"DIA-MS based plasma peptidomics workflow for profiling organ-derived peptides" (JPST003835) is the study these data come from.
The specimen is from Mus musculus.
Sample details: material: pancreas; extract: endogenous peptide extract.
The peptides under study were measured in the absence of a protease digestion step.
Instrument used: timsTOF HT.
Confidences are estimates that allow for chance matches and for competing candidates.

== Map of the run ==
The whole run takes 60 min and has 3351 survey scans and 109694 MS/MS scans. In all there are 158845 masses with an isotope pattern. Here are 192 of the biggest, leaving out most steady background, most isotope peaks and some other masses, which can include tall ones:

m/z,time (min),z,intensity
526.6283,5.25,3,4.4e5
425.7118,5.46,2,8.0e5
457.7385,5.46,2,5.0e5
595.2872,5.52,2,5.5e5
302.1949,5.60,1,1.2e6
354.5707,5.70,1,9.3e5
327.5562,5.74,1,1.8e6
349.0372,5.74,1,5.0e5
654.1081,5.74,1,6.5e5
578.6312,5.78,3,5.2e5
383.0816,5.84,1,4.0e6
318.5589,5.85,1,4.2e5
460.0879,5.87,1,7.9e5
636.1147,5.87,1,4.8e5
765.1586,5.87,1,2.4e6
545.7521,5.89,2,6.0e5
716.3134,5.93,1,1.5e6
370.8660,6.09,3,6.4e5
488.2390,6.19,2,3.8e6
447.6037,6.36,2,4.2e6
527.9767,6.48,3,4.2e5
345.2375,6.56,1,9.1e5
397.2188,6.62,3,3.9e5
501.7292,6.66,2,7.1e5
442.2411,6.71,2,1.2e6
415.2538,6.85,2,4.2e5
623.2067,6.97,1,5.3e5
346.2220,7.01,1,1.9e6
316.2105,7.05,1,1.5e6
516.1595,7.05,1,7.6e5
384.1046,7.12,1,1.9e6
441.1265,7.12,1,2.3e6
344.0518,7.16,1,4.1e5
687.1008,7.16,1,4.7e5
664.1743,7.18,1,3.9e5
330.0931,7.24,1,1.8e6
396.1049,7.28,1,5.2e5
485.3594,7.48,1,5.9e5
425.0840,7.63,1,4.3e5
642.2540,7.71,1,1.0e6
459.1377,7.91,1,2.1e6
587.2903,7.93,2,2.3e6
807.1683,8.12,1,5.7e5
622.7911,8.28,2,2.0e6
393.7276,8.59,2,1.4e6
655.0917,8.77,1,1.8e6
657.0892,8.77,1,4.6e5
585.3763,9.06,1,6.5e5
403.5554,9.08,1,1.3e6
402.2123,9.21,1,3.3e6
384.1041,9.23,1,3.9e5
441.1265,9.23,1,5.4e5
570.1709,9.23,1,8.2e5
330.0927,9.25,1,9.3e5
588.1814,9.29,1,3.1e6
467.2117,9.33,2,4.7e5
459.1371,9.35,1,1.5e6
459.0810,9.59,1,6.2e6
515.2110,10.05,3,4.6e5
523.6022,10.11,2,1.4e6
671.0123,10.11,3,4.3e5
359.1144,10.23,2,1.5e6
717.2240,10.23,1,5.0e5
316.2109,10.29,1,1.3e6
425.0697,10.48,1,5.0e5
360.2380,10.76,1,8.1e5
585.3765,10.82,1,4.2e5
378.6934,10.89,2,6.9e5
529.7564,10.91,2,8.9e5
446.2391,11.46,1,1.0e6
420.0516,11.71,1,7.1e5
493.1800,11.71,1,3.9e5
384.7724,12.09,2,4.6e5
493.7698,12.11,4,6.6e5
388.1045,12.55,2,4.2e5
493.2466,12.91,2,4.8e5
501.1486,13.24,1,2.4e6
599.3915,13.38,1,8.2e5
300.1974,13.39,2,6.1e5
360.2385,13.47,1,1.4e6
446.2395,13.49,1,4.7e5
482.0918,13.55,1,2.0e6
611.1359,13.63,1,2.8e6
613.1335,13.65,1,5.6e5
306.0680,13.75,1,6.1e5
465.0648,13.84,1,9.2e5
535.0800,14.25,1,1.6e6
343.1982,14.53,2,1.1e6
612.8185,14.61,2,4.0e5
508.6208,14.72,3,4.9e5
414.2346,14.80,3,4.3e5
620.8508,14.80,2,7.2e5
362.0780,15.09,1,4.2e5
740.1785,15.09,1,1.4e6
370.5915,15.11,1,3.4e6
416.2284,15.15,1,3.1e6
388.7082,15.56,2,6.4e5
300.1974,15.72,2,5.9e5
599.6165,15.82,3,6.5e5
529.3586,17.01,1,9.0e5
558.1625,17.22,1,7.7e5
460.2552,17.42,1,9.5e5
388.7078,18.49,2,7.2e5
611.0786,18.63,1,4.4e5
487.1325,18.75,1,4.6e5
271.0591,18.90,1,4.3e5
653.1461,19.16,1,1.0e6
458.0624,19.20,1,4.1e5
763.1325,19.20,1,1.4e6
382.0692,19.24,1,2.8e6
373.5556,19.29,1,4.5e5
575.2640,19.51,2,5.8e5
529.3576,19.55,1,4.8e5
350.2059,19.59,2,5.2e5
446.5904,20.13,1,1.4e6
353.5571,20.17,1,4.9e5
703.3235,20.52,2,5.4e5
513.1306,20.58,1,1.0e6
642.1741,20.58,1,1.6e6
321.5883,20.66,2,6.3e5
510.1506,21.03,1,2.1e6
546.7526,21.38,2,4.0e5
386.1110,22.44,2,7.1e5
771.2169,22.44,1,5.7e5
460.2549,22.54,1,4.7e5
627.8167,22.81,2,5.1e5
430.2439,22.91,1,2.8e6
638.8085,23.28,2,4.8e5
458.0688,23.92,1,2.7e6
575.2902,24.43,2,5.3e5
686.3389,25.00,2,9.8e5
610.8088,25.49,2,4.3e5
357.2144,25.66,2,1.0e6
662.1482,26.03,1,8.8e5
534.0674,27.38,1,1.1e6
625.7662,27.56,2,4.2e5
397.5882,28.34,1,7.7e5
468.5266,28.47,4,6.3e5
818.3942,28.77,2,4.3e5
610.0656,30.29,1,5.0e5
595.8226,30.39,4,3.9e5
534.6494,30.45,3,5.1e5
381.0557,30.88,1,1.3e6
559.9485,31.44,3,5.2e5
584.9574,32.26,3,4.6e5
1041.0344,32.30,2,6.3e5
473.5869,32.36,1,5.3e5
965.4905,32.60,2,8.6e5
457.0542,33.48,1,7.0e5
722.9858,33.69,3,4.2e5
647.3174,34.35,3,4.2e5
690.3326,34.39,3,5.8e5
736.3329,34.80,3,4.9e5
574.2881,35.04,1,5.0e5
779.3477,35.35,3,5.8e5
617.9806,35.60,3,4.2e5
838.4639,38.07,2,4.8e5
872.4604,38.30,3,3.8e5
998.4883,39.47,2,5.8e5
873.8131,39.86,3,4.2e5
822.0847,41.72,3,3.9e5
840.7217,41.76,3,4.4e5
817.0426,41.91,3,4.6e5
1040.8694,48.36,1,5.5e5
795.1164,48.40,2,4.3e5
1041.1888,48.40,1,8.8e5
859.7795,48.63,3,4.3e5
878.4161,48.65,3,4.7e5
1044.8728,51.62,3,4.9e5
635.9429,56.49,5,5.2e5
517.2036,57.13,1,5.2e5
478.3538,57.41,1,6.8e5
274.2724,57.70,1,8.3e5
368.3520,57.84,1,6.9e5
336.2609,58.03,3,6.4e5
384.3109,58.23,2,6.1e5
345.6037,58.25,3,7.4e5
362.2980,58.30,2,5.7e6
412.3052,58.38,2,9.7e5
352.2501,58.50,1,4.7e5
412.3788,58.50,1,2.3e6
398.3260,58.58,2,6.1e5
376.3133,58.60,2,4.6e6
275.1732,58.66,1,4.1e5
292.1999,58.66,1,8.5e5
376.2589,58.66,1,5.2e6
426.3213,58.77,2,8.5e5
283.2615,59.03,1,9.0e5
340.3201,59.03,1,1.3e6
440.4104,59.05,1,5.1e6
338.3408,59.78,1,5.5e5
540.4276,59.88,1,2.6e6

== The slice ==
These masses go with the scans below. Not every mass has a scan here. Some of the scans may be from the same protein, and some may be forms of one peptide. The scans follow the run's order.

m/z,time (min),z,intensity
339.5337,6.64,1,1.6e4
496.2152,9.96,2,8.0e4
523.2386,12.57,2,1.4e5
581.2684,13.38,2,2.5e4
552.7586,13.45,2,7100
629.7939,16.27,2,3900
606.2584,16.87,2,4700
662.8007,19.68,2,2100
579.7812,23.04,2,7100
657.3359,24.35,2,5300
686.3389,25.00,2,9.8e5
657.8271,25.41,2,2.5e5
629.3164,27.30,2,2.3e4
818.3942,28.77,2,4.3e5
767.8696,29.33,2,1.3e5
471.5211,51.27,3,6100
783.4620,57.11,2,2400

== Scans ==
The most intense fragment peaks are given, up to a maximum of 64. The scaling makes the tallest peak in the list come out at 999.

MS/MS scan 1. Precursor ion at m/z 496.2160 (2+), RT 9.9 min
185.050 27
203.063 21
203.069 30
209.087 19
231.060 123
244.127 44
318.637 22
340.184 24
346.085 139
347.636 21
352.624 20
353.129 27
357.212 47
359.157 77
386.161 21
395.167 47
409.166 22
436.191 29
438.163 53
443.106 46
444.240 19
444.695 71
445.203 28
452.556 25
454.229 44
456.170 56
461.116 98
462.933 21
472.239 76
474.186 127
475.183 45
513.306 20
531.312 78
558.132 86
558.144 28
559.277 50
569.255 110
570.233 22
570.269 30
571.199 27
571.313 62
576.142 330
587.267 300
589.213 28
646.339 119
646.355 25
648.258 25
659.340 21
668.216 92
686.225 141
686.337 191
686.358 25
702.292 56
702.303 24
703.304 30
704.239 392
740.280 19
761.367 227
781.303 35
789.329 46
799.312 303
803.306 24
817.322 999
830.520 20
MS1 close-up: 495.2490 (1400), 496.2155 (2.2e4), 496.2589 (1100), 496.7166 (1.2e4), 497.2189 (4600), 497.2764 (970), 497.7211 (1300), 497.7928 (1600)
Identified fragments: y5 531.312, y6 646.339, y7 761.367, b2 231.060, b3 346.085, b4 461.116, b5 576.142, b6 704.239, b6++ 352.624, b7 817.322, b7++ 409.166, y5-H2O 513.306, b4-H2O 443.106, b5-H2O 558.132, b6-H2O 686.225, b7-H2O 799.312, a2 203.069, a7 789.329, internal DK 244.127, internal DKI 357.212, internal DDK 359.157, internal DDKI 472.239, internal DDDK 474.186
Hits: {"DDDDDKIVG": "near certain"}
Source protein: trypsin (Prss3b, Q9CPN9)

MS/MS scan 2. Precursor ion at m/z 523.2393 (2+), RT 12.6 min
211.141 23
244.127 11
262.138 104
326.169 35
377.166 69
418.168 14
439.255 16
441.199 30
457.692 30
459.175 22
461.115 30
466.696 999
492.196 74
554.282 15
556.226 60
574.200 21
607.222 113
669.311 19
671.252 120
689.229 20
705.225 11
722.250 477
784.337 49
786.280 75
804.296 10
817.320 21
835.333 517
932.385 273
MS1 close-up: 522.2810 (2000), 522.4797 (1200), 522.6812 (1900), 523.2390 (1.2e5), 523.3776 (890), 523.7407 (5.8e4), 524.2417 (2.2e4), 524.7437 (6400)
Identified fragments: y2 262.138, y3 377.166, y4 492.196, y5 607.222, y6 722.250, y7 835.333, y7++ 418.168, y8 932.385, y8++ 466.696, b2 211.141, b4 439.255, b5 554.282, b6 669.311, b7 784.337, y2-H2O 244.127, y6-NH3 705.225, y7-H2O 817.320, y8-H2O++ 457.692, internal PLD 326.169, internal PLDD 441.199, internal LDDD 459.175, internal DDDD 461.115, internal PLDDD 556.226, internal PLDDDD 671.252
Hits: {"LPLDDDDDK": "near certain"}
Source protein: trypsin (Prss3b, Q9CPN9)

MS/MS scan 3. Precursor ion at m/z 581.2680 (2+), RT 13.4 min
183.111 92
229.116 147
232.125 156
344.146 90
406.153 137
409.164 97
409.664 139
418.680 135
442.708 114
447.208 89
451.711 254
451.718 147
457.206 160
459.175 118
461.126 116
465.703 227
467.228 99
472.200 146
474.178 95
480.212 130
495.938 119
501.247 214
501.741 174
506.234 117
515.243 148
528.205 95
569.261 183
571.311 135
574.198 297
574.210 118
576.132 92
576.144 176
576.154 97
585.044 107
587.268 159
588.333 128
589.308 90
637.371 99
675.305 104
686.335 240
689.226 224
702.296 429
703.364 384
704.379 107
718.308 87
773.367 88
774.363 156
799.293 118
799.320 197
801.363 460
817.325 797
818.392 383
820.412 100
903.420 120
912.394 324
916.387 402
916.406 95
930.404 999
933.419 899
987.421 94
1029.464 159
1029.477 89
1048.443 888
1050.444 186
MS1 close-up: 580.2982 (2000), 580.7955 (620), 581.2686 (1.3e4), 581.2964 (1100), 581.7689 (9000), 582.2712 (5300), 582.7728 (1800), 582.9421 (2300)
Identified fragments: y3 232.125, y6 588.333, y7 703.364, y8 818.392, y9 933.419, y10 1048.443, b2 229.116, b3 344.146, b4 459.175, b5 574.198, b6 689.226, b7 817.325, b7++ 409.164, b8 930.404, b8++ 465.703, b9 1029.477, b9++ 515.243, y6-NH3 571.311, y7-NH3 686.335, y8-NH3 801.363, y9-NH3 916.387, b7-H2O 799.320, b8-H2O 912.394, b9-H2O++ 506.234
Hits: {"LDDDDDKIVGG": "near certain"}
Source protein: trypsin (Prss3b, Q9CPN9)

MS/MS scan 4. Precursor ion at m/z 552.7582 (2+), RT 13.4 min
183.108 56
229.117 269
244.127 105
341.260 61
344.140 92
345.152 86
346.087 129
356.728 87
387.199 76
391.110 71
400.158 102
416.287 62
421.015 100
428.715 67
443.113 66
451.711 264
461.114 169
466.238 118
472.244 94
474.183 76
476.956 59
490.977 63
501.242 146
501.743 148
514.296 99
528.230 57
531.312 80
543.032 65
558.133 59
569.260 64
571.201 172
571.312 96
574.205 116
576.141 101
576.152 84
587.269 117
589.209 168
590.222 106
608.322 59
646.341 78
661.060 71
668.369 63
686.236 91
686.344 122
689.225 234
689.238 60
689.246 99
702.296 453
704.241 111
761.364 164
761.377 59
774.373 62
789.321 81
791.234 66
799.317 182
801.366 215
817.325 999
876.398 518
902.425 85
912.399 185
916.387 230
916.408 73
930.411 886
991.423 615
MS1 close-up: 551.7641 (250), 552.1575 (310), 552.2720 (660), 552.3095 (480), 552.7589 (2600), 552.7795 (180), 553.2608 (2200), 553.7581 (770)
Compared with scan 3, the neutral mass is about 57.02 Da lighter. Shared peaks include that scan's b2, b3, b5, b6, b7 and b8. Shifted by that mass: scan 3's y6 to 531.312 (y5 here), y7 to 646.341 (y6 here), y8 to 761.364 (y7 here), y9 to 876.398 (y8 here), y10 to 991.423 (y9 here).
Identified fragments: y4 416.287, y5 531.312, y6 646.341, y7 761.364, y8 876.398, y9 991.423, b2 229.117, b3 344.140, b5 574.205, b6 689.225, b7 817.325, b8 930.411, y5-NH3 514.296, b7-H2O 799.317, b7-H2O++ 400.158, b8-H2O 912.399, internal DK 244.127, internal DDD 346.087, internal DDDD 461.114, internal DDKI 472.244, internal DDDK 474.183
Hits: {"LDDDDDKIVG": "near certain"}
Source protein: trypsin (Prss3b, Q9CPN9)

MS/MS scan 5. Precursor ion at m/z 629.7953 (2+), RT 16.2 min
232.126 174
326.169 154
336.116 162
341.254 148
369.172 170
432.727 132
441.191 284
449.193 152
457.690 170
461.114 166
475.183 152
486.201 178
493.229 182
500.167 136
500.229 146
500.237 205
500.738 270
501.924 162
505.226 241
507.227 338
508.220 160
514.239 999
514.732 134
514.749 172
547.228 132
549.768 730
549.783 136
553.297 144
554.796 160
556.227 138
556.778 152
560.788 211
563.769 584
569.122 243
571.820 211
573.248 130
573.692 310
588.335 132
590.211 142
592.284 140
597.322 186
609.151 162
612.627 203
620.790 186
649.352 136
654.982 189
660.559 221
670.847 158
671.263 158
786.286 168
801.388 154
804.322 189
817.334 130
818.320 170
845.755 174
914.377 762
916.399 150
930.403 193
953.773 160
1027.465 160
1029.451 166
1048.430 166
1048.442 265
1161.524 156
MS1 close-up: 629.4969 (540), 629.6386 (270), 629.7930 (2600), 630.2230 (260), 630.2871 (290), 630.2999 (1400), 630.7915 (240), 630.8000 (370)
Relative to scan 3, the neutral mass is about 97.05 Da heavier. Recurring here: that scan's y3, y6 and y10. Shifted by that mass: scan 3's b2 to 326.169 (b3 here), b3 to 441.191 (b4 here), b4 to 556.227 (b5 here), b5 to 671.263 (b6 here), b6 to 786.286 (b7 here).
Identified fragments: y3 232.126, y6 588.335, y10 1048.442, y11 1161.524, b3 326.169, b4 441.191, b5 556.227, b6 671.263, b7 786.286, b8 914.377, b8++ 457.690, b9 1027.465, b9++ 514.239, b10++ 563.769, b11++ 592.284, y9-NH3 916.399, b9-H2O++ 505.226, prec-H2O++ 620.790, internal KIV 341.254, internal DDDD 461.114
Hits: {"PLDDDDDKIVGG": "near certain"}
Source protein: trypsin (Prss3b, Q9CPN9)

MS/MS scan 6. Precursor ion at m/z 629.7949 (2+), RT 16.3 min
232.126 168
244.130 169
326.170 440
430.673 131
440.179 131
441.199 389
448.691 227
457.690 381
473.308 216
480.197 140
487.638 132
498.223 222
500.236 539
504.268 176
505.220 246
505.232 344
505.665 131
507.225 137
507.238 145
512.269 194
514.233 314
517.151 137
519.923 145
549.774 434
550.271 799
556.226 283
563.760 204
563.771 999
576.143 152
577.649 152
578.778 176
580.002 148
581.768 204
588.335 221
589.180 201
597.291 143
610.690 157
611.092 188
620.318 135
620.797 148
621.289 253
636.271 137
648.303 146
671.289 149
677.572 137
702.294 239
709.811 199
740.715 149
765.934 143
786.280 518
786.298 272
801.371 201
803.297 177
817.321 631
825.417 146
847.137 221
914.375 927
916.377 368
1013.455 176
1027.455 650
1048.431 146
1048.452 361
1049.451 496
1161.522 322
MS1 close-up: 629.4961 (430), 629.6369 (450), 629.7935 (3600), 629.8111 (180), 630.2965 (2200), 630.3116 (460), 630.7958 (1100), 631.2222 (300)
Same precursor as scan 5 and at about the same time. The peaks in common include scan 5's b8++, b9, b9++, b10++, y3, y6, y10 and y11.
Identified fragments: y3 232.126, y5 473.308, y6 588.335, y10 1048.452, y11 1161.522, b3 326.170, b4 441.199, b5 556.226, b7 786.280, b8 914.375, b8++ 457.690, b9 1027.455, b9++ 514.233, b10++ 563.771, y8-NH3 801.371, y9-NH3 916.377, b8-H2O++ 448.691, b9-H2O++ 505.232, prec-H2O++ 620.797, prec-NH3++ 621.289, internal DK 244.130
Hits: {"PLDDDDDKIVGG": "near certain"}
Source protein: trypsin (Prss3b, Q9CPN9)

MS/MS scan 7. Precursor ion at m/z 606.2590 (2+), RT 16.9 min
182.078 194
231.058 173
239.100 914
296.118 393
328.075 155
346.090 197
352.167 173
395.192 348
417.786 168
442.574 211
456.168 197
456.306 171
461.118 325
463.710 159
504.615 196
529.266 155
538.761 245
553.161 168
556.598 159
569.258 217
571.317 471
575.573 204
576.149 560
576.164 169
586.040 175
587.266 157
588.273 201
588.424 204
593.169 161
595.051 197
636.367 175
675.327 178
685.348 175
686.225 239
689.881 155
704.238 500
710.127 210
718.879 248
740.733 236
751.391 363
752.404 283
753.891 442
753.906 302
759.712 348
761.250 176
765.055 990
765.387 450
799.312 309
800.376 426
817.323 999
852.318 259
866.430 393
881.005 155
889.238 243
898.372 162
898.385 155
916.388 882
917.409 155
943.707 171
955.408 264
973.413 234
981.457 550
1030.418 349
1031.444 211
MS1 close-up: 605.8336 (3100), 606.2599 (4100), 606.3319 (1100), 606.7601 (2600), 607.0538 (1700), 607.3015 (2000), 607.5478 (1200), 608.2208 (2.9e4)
Compared with scan 1, the neutral mass is about 220.09 Da heavier. Shared peaks include that scan's b2, b3, b4, b5, b6 and b7. Shifted by that mass: scan 1's y5 to 751.391 (y7 here), y6 to 866.430 (y8 here), y7 to 981.457 (y9 here).
Identified fragments: y1 182.078, y2 239.100, y4 395.192, y6 636.367, y7 751.391, y8 866.430, y9 981.457, b2 231.058, b3 346.090, b4 461.118, b5 576.149, b6 704.238, b7 817.323, b8 916.388, b9 973.413, b10 1030.418, b3-H2O 328.075, b6-H2O 686.225, b7-H2O 799.312, b8-H2O 898.385, b9-H2O 955.408
Hits: {"DDDDDKIVGGY": "near certain"}
Source protein: trypsin (Prss3b, Q9CPN9)

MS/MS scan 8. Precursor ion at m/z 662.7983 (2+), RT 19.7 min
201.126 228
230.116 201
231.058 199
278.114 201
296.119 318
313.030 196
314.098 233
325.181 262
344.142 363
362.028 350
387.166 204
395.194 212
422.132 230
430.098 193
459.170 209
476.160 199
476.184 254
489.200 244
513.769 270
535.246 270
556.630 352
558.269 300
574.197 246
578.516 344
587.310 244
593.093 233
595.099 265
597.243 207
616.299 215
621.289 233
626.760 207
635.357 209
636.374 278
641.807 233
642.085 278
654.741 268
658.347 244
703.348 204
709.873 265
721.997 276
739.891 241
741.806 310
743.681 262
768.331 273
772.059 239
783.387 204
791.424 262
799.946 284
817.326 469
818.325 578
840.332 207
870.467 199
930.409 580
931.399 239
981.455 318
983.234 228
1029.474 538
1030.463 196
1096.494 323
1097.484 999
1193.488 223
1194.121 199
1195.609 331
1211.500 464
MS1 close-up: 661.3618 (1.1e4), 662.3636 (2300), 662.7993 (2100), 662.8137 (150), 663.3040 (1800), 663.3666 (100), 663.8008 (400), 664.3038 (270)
Against scan 7, this peptide measures about 113.08 Da heavier. The peaks in common include scan 7's y4, y6 and y9. Shifted by that mass: scan 7's b2 to 344.142 (b3 here), b3 to 459.170 (b4 here), b4 to 574.197 (b5 here), b6 to 817.326 (b7 here), b7 to 930.409 (b8 here).
Identified fragments: y3 296.119, y4 395.194, y6 636.374, y9 981.455, y10 1096.494, y11 1211.500, b3 344.142, b4 459.170, b5 574.197, b7 817.326, b8 930.409, b9 1029.474, y3-H2O 278.114, y11-H2O 1193.488, y11-H2O++ 597.243, b10-NH3++ 535.246, a2 201.126
Hits: {"LDDDDDKIVGGY": "near certain"}
Source protein: trypsin (Prss3b, Q9CPN9)

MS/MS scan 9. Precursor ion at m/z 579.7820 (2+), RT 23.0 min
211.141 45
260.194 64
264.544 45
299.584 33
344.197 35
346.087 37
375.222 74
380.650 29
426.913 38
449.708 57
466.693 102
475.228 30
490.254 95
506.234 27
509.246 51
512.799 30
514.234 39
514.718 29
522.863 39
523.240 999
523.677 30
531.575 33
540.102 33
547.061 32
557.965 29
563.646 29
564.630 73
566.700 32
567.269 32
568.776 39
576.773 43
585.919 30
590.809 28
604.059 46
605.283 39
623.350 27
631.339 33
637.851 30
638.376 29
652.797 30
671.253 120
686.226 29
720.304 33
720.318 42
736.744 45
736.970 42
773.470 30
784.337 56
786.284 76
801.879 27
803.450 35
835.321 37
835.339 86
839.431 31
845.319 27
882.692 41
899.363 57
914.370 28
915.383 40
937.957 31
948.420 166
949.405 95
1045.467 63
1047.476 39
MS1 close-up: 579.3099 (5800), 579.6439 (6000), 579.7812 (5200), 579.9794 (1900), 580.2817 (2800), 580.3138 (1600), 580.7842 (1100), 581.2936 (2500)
Relative to scan 2, the neutral mass is about 113.09 Da heavier. Shared peaks include scan 2's b2 and b7. Shifted by that mass: that scan's y2 to 375.222 (y3 here), y3 to 490.254 (y4 here), y4 to 605.283 (y5 here), y5 to 720.304 (y6 here), y6 to 835.339 (y7 here).
Identified fragments: y2 260.194, y3 375.222, y4 490.254, y5 605.283, y6 720.304, y7 835.339, y8 948.420, y9 1045.467, y9++ 523.240, b2 211.141, b7 784.337, b8 899.363, b9++ 514.234, y9-NH3++ 514.718, internal DDD 346.087, internal PLDDDD 671.253
Hits: {"LPLDDDDDKI": "near certain"}
Source protein: trypsin (Prss3b, Q9CPN9)

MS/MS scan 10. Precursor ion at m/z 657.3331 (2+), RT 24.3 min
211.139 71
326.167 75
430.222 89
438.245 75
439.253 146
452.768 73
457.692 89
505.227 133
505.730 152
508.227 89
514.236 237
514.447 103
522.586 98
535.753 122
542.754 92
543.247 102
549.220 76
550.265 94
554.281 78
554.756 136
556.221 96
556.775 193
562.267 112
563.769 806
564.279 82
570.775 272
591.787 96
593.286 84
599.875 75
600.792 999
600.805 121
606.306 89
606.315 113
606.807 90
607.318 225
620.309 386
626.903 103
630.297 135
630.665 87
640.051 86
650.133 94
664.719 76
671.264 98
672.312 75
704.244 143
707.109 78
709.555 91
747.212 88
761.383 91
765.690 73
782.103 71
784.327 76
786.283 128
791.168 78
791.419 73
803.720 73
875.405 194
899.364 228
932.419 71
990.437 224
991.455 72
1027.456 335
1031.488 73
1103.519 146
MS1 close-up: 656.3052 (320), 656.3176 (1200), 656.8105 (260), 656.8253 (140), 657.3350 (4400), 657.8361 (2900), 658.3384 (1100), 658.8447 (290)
Against scan 9, the neutral mass is about 155.10 Da heavier. The peaks in common include scan 9's b7, b8 and b9++. Shifted by that mass, divided by the ion's charge: scan 9's y6 to 875.405 (y8 here), y7 to 990.437 (y9 here), y8 to 1103.519 (y10 here), y9++ to 600.792 (y11++ here).
Identified fragments: y8 875.405, y9 990.437, y10 1103.519, y11++ 600.792, b4 439.253, b5 554.281, b7 784.327, b8 899.364, b9 1027.456, b9++ 514.236, b10++ 570.775, b11++ 620.309, y11-H2O++ 591.787, b9-H2O++ 505.227, b10-NH3++ 562.267, internal PLDDD 556.221, b9-H2O++ iso1 505.730
Hits: {"LPLDDDDDKIVG-[-0.9840]": "near certain"}
Source protein: trypsin (Prss3b, Q9CPN9)

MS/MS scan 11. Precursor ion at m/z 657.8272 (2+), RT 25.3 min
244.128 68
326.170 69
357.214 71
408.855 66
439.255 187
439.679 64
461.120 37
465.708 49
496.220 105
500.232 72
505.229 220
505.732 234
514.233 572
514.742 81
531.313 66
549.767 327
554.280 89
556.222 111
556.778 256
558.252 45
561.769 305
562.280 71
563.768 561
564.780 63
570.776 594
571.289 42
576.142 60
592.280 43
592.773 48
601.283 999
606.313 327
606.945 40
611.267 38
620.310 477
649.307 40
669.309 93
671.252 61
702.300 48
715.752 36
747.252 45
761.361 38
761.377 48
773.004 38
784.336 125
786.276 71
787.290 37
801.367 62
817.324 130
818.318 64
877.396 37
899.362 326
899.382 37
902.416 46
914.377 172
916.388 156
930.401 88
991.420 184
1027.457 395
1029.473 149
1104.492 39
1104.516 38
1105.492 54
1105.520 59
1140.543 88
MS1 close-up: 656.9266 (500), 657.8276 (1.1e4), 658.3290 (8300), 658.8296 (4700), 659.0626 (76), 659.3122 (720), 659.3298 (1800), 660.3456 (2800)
Compared with scan 10, this peptide measures about 0.99 Da heavier. The peaks in common include scan 10's b4, b5, b7, b8, b9, b9++, b10++ and b11++. Moved by the same mass, divided by the ion's charge: scan 10's y9 to 991.420, y10 to 1104.516, y11++ to 601.283.
Identified fragments: y5 531.313, y7 761.361, y9 991.420, y9++ 496.220, y10 1104.516, y11++ 601.283, b4 439.255, b5 554.280, b6 669.309, b7 784.336, b8 899.362, b9 1027.457, b9++ 514.233, b10 1140.543, b10++ 570.776, b11++ 620.310, y11-H2O++ 592.280, y11-NH3++ 592.773, b9-H2O++ 505.229, b10-H2O++ 561.769, prec-NH3++ 649.307, internal DK 244.128, internal PLD 326.170, internal DKI 357.214, internal PLDDD 556.222, internal PLDDDD 671.252, b9-H2O++ iso1 505.732
Hits: {"LPLDDDDDKIVG": "near certain"}
Source protein: trypsin (Prss3b, Q9CPN9)

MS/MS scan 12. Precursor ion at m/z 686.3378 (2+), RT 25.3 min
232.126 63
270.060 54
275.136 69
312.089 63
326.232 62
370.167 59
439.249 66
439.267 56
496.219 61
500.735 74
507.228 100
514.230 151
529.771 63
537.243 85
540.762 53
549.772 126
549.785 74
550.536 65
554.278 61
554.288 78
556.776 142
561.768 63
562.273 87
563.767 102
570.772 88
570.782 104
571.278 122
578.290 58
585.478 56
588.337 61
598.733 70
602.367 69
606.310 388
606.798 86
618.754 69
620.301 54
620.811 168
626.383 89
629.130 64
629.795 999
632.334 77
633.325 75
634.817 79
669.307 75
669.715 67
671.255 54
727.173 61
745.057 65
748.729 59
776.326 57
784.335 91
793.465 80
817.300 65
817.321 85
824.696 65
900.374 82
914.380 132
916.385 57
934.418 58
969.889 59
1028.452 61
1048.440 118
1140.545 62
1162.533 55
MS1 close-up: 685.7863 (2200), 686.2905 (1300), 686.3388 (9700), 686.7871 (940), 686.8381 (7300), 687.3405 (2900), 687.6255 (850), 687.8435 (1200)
Against scan 11, this peptide measures about 57.02 Da heavier. Recurring here: that scan's b4, b5, b6, b7, b9++, b10, b10++ and b11++. Moved by the same mass, divided by the ion's charge: that scan's y5 to 588.337 (y6 here), y9 to 1048.440 (y10 here), y11++ to 629.795 (y12++ here).
Identified fragments: y3 232.126, y6 588.337, y10 1048.440, y12++ 629.795, b4 439.249, b5 554.278, b6 669.307, b7 784.335, b9++ 514.230, b10 1140.545, b10++ 570.772, b11++ 620.301, y9-NH3 916.385, b10-H2O++ 561.768, b10-H2O++ iso1 562.273, b10++ iso1 571.278
Hits: {"LPLDDDDDKIVGG": "near certain"}
Source protein: trypsin (Prss3b, Q9CPN9)

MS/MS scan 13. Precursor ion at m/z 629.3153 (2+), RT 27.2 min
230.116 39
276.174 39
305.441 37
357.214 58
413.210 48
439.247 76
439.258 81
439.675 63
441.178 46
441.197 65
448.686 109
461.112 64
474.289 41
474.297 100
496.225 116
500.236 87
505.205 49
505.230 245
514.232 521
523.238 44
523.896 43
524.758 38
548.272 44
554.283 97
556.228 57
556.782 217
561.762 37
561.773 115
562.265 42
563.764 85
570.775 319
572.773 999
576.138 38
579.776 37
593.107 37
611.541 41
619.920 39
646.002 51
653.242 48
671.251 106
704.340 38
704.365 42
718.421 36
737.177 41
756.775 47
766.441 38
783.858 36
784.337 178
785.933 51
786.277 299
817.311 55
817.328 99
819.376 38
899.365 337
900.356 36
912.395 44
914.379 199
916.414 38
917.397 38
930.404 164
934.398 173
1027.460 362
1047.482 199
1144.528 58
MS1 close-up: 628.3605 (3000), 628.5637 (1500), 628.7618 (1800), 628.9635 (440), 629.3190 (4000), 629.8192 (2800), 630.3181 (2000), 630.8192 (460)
Relative to scan 11, the neutral mass is about 57.02 Da lighter. Shared peaks include that scan's b4, b5, b7, b8, b9, b9++ and b10++. Shifted by that mass, divided by the ion's charge: scan 11's y5 to 474.289 (y4 here), y7 to 704.340 (y6 here), y9 to 934.398 (y8 here), y10 to 1047.482 (y9 here), y11++ to 572.773 (y10++ here).
Identified fragments: y4 474.289, y6 704.340, y7 819.376, y8 934.398, y9 1047.482, y10 1144.528, y10++ 572.773, b4 439.258, b5 554.283, b7 784.337, b8 899.365, b9 1027.460, b9++ 514.232, b10++ 570.775, y10-H2O++ 563.764, b9-H2O++ 505.230, b10-H2O++ 561.773, b10-NH3++ 562.265, internal DKI 357.214, internal PLDD 441.197, internal PLDDD 556.228, internal PLDDDD 671.251
Hits: {"LPLDDDDDKIV": "near certain"}
Source protein: trypsin (Prss3b, Q9CPN9)

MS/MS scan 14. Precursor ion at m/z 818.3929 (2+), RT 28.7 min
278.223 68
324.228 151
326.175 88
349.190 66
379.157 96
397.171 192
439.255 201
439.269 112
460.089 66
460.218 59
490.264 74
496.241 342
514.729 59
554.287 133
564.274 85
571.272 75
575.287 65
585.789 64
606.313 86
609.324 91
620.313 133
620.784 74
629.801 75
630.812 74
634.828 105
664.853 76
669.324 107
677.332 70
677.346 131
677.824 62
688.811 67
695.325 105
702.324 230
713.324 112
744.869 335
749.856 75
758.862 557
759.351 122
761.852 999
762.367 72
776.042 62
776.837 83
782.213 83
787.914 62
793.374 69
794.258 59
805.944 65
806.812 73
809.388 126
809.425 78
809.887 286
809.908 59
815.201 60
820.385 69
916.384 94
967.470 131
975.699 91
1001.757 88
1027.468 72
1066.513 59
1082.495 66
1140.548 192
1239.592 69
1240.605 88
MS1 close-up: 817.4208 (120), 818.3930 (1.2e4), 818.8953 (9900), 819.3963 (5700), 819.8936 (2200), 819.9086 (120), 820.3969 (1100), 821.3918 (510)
Relative to scan 12, the neutral mass is about 264.11 Da heavier. Recurring here: scan 12's b4, b5, b10 and b11++. Shifted by that mass, divided by the ion's charge: that scan's y3 to 496.241 (y5 here), y12++ to 761.852 (y14++ here).
Identified fragments: y4 397.171, y5 496.241, y6 609.324, y9 967.470, y10 1082.495, y13++ 713.324, y14++ 761.852, b3 324.228, b4 439.255, b5 554.287, b9 1027.468, b10 1140.548, b11 1239.592, b11++ 620.313, b13++ 677.332, b14++ 758.862, y4-H2O 379.157, b14-H2O++ 749.856, prec-H2O++ 809.388, prec-NH3++ 809.887, b11 iso1 1240.605
Hits: {"LPLDDDDDKIVGGYT": "near certain"}
Source protein: trypsin (Prss3b, Q9CPN9)

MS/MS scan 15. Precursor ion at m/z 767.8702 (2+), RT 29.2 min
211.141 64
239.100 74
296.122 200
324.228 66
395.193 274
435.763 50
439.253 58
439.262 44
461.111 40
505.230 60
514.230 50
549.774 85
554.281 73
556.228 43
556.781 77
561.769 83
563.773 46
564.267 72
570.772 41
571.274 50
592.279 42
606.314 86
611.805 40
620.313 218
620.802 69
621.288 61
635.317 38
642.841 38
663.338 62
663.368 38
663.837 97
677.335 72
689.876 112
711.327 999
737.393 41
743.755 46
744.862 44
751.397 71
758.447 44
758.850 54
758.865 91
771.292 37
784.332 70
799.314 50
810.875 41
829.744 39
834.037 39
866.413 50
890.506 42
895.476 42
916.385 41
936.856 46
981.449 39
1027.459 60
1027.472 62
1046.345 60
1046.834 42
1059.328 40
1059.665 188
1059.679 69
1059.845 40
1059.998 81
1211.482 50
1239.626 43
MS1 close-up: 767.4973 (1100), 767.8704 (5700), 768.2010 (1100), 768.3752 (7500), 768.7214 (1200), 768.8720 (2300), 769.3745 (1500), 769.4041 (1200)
Against scan 14, the neutral mass is about 101.05 Da lighter. Shared peaks include that scan's b3, b4, b5, b9, b11++ and b13++. Shifted by that mass, divided by the ion's charge: that scan's y4 to 296.122 (y3 here), y5 to 395.193 (y4 here), y9 to 866.413 (y8 here), y10 to 981.449 (y9 here), y14++ to 711.327 (y13++ here).
Identified fragments: y2 239.100, y3 296.122, y4 395.193, y7 751.397, y8 866.413, y9 981.449, y13++ 711.327, b2 211.141, b3 324.228, b4 439.253, b5 554.281, b7 784.332, b9 1027.459, b9++ 514.230, b10++ 570.772, b11 1239.626, b11++ 620.313, b13++ 677.335, b9-H2O++ 505.230, b10-H2O++ 561.769, b11-NH3++ 611.805, prec-H2O++ 758.865, internal DDDD 461.111, b10++ iso1 571.274
Hits: {"LPLDDDDDKIVGGY": "near certain"}
Source protein: trypsin (Prss3b, Q9CPN9)

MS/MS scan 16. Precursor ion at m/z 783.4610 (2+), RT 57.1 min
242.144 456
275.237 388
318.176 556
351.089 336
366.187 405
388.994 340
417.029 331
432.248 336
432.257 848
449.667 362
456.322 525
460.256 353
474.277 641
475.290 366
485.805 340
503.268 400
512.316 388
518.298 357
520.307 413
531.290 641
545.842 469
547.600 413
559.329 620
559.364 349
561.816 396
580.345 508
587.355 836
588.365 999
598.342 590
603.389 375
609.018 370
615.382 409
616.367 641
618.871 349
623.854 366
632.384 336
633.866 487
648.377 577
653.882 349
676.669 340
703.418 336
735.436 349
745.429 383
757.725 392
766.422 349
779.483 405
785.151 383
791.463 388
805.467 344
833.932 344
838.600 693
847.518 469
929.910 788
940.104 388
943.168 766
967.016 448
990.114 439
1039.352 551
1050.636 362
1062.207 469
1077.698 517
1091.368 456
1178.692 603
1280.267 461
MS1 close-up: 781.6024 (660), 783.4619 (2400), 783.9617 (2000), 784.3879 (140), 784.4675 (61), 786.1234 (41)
Identified fragments: y7 648.377, b4 474.277, b5 587.355, b7 847.518, b10 1178.692, b12++ 653.882, a5 559.364
Hits: {"MKTLIFLAFLGAAVA": "very likely"}
Source protein: trypsin (Prss3b, Q9CPN9)

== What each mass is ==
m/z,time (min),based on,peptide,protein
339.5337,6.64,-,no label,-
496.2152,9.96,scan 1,DDDDDKIVG,Prss3b
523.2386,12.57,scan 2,LPLDDDDDK,Prss3b
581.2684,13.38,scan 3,LDDDDDKIVGG,Prss3b
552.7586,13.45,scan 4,LDDDDDKIVG,Prss3b
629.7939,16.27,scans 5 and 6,PLDDDDDKIVGG,Prss3b
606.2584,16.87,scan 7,DDDDDKIVGGY,Prss3b
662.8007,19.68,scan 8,LDDDDDKIVGGY,Prss3b
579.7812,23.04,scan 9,LPLDDDDDKI,Prss3b
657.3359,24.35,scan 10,LPLDDDDDKIVG-[-0.9840],Prss3b
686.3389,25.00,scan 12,LPLDDDDDKIVGG,Prss3b
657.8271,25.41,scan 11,LPLDDDDDKIVG,Prss3b
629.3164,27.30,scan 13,LPLDDDDDKIV,Prss3b
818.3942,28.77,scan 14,LPLDDDDDKIVGGYT,Prss3b
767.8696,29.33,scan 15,LPLDDDDDKIVGGY,Prss3b
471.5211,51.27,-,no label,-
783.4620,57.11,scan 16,MKTLIFLAFLGAAVA,Prss3b

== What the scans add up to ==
- Scans 1, 2, 3, 4, 5, 6, 7, 8, 9, 10, 11, 12, 13, 14, 15 and 16: 14 peptides of trypsin (Prss3b, Q9CPN9). These scans cover residues 1-30 of its 247 residues.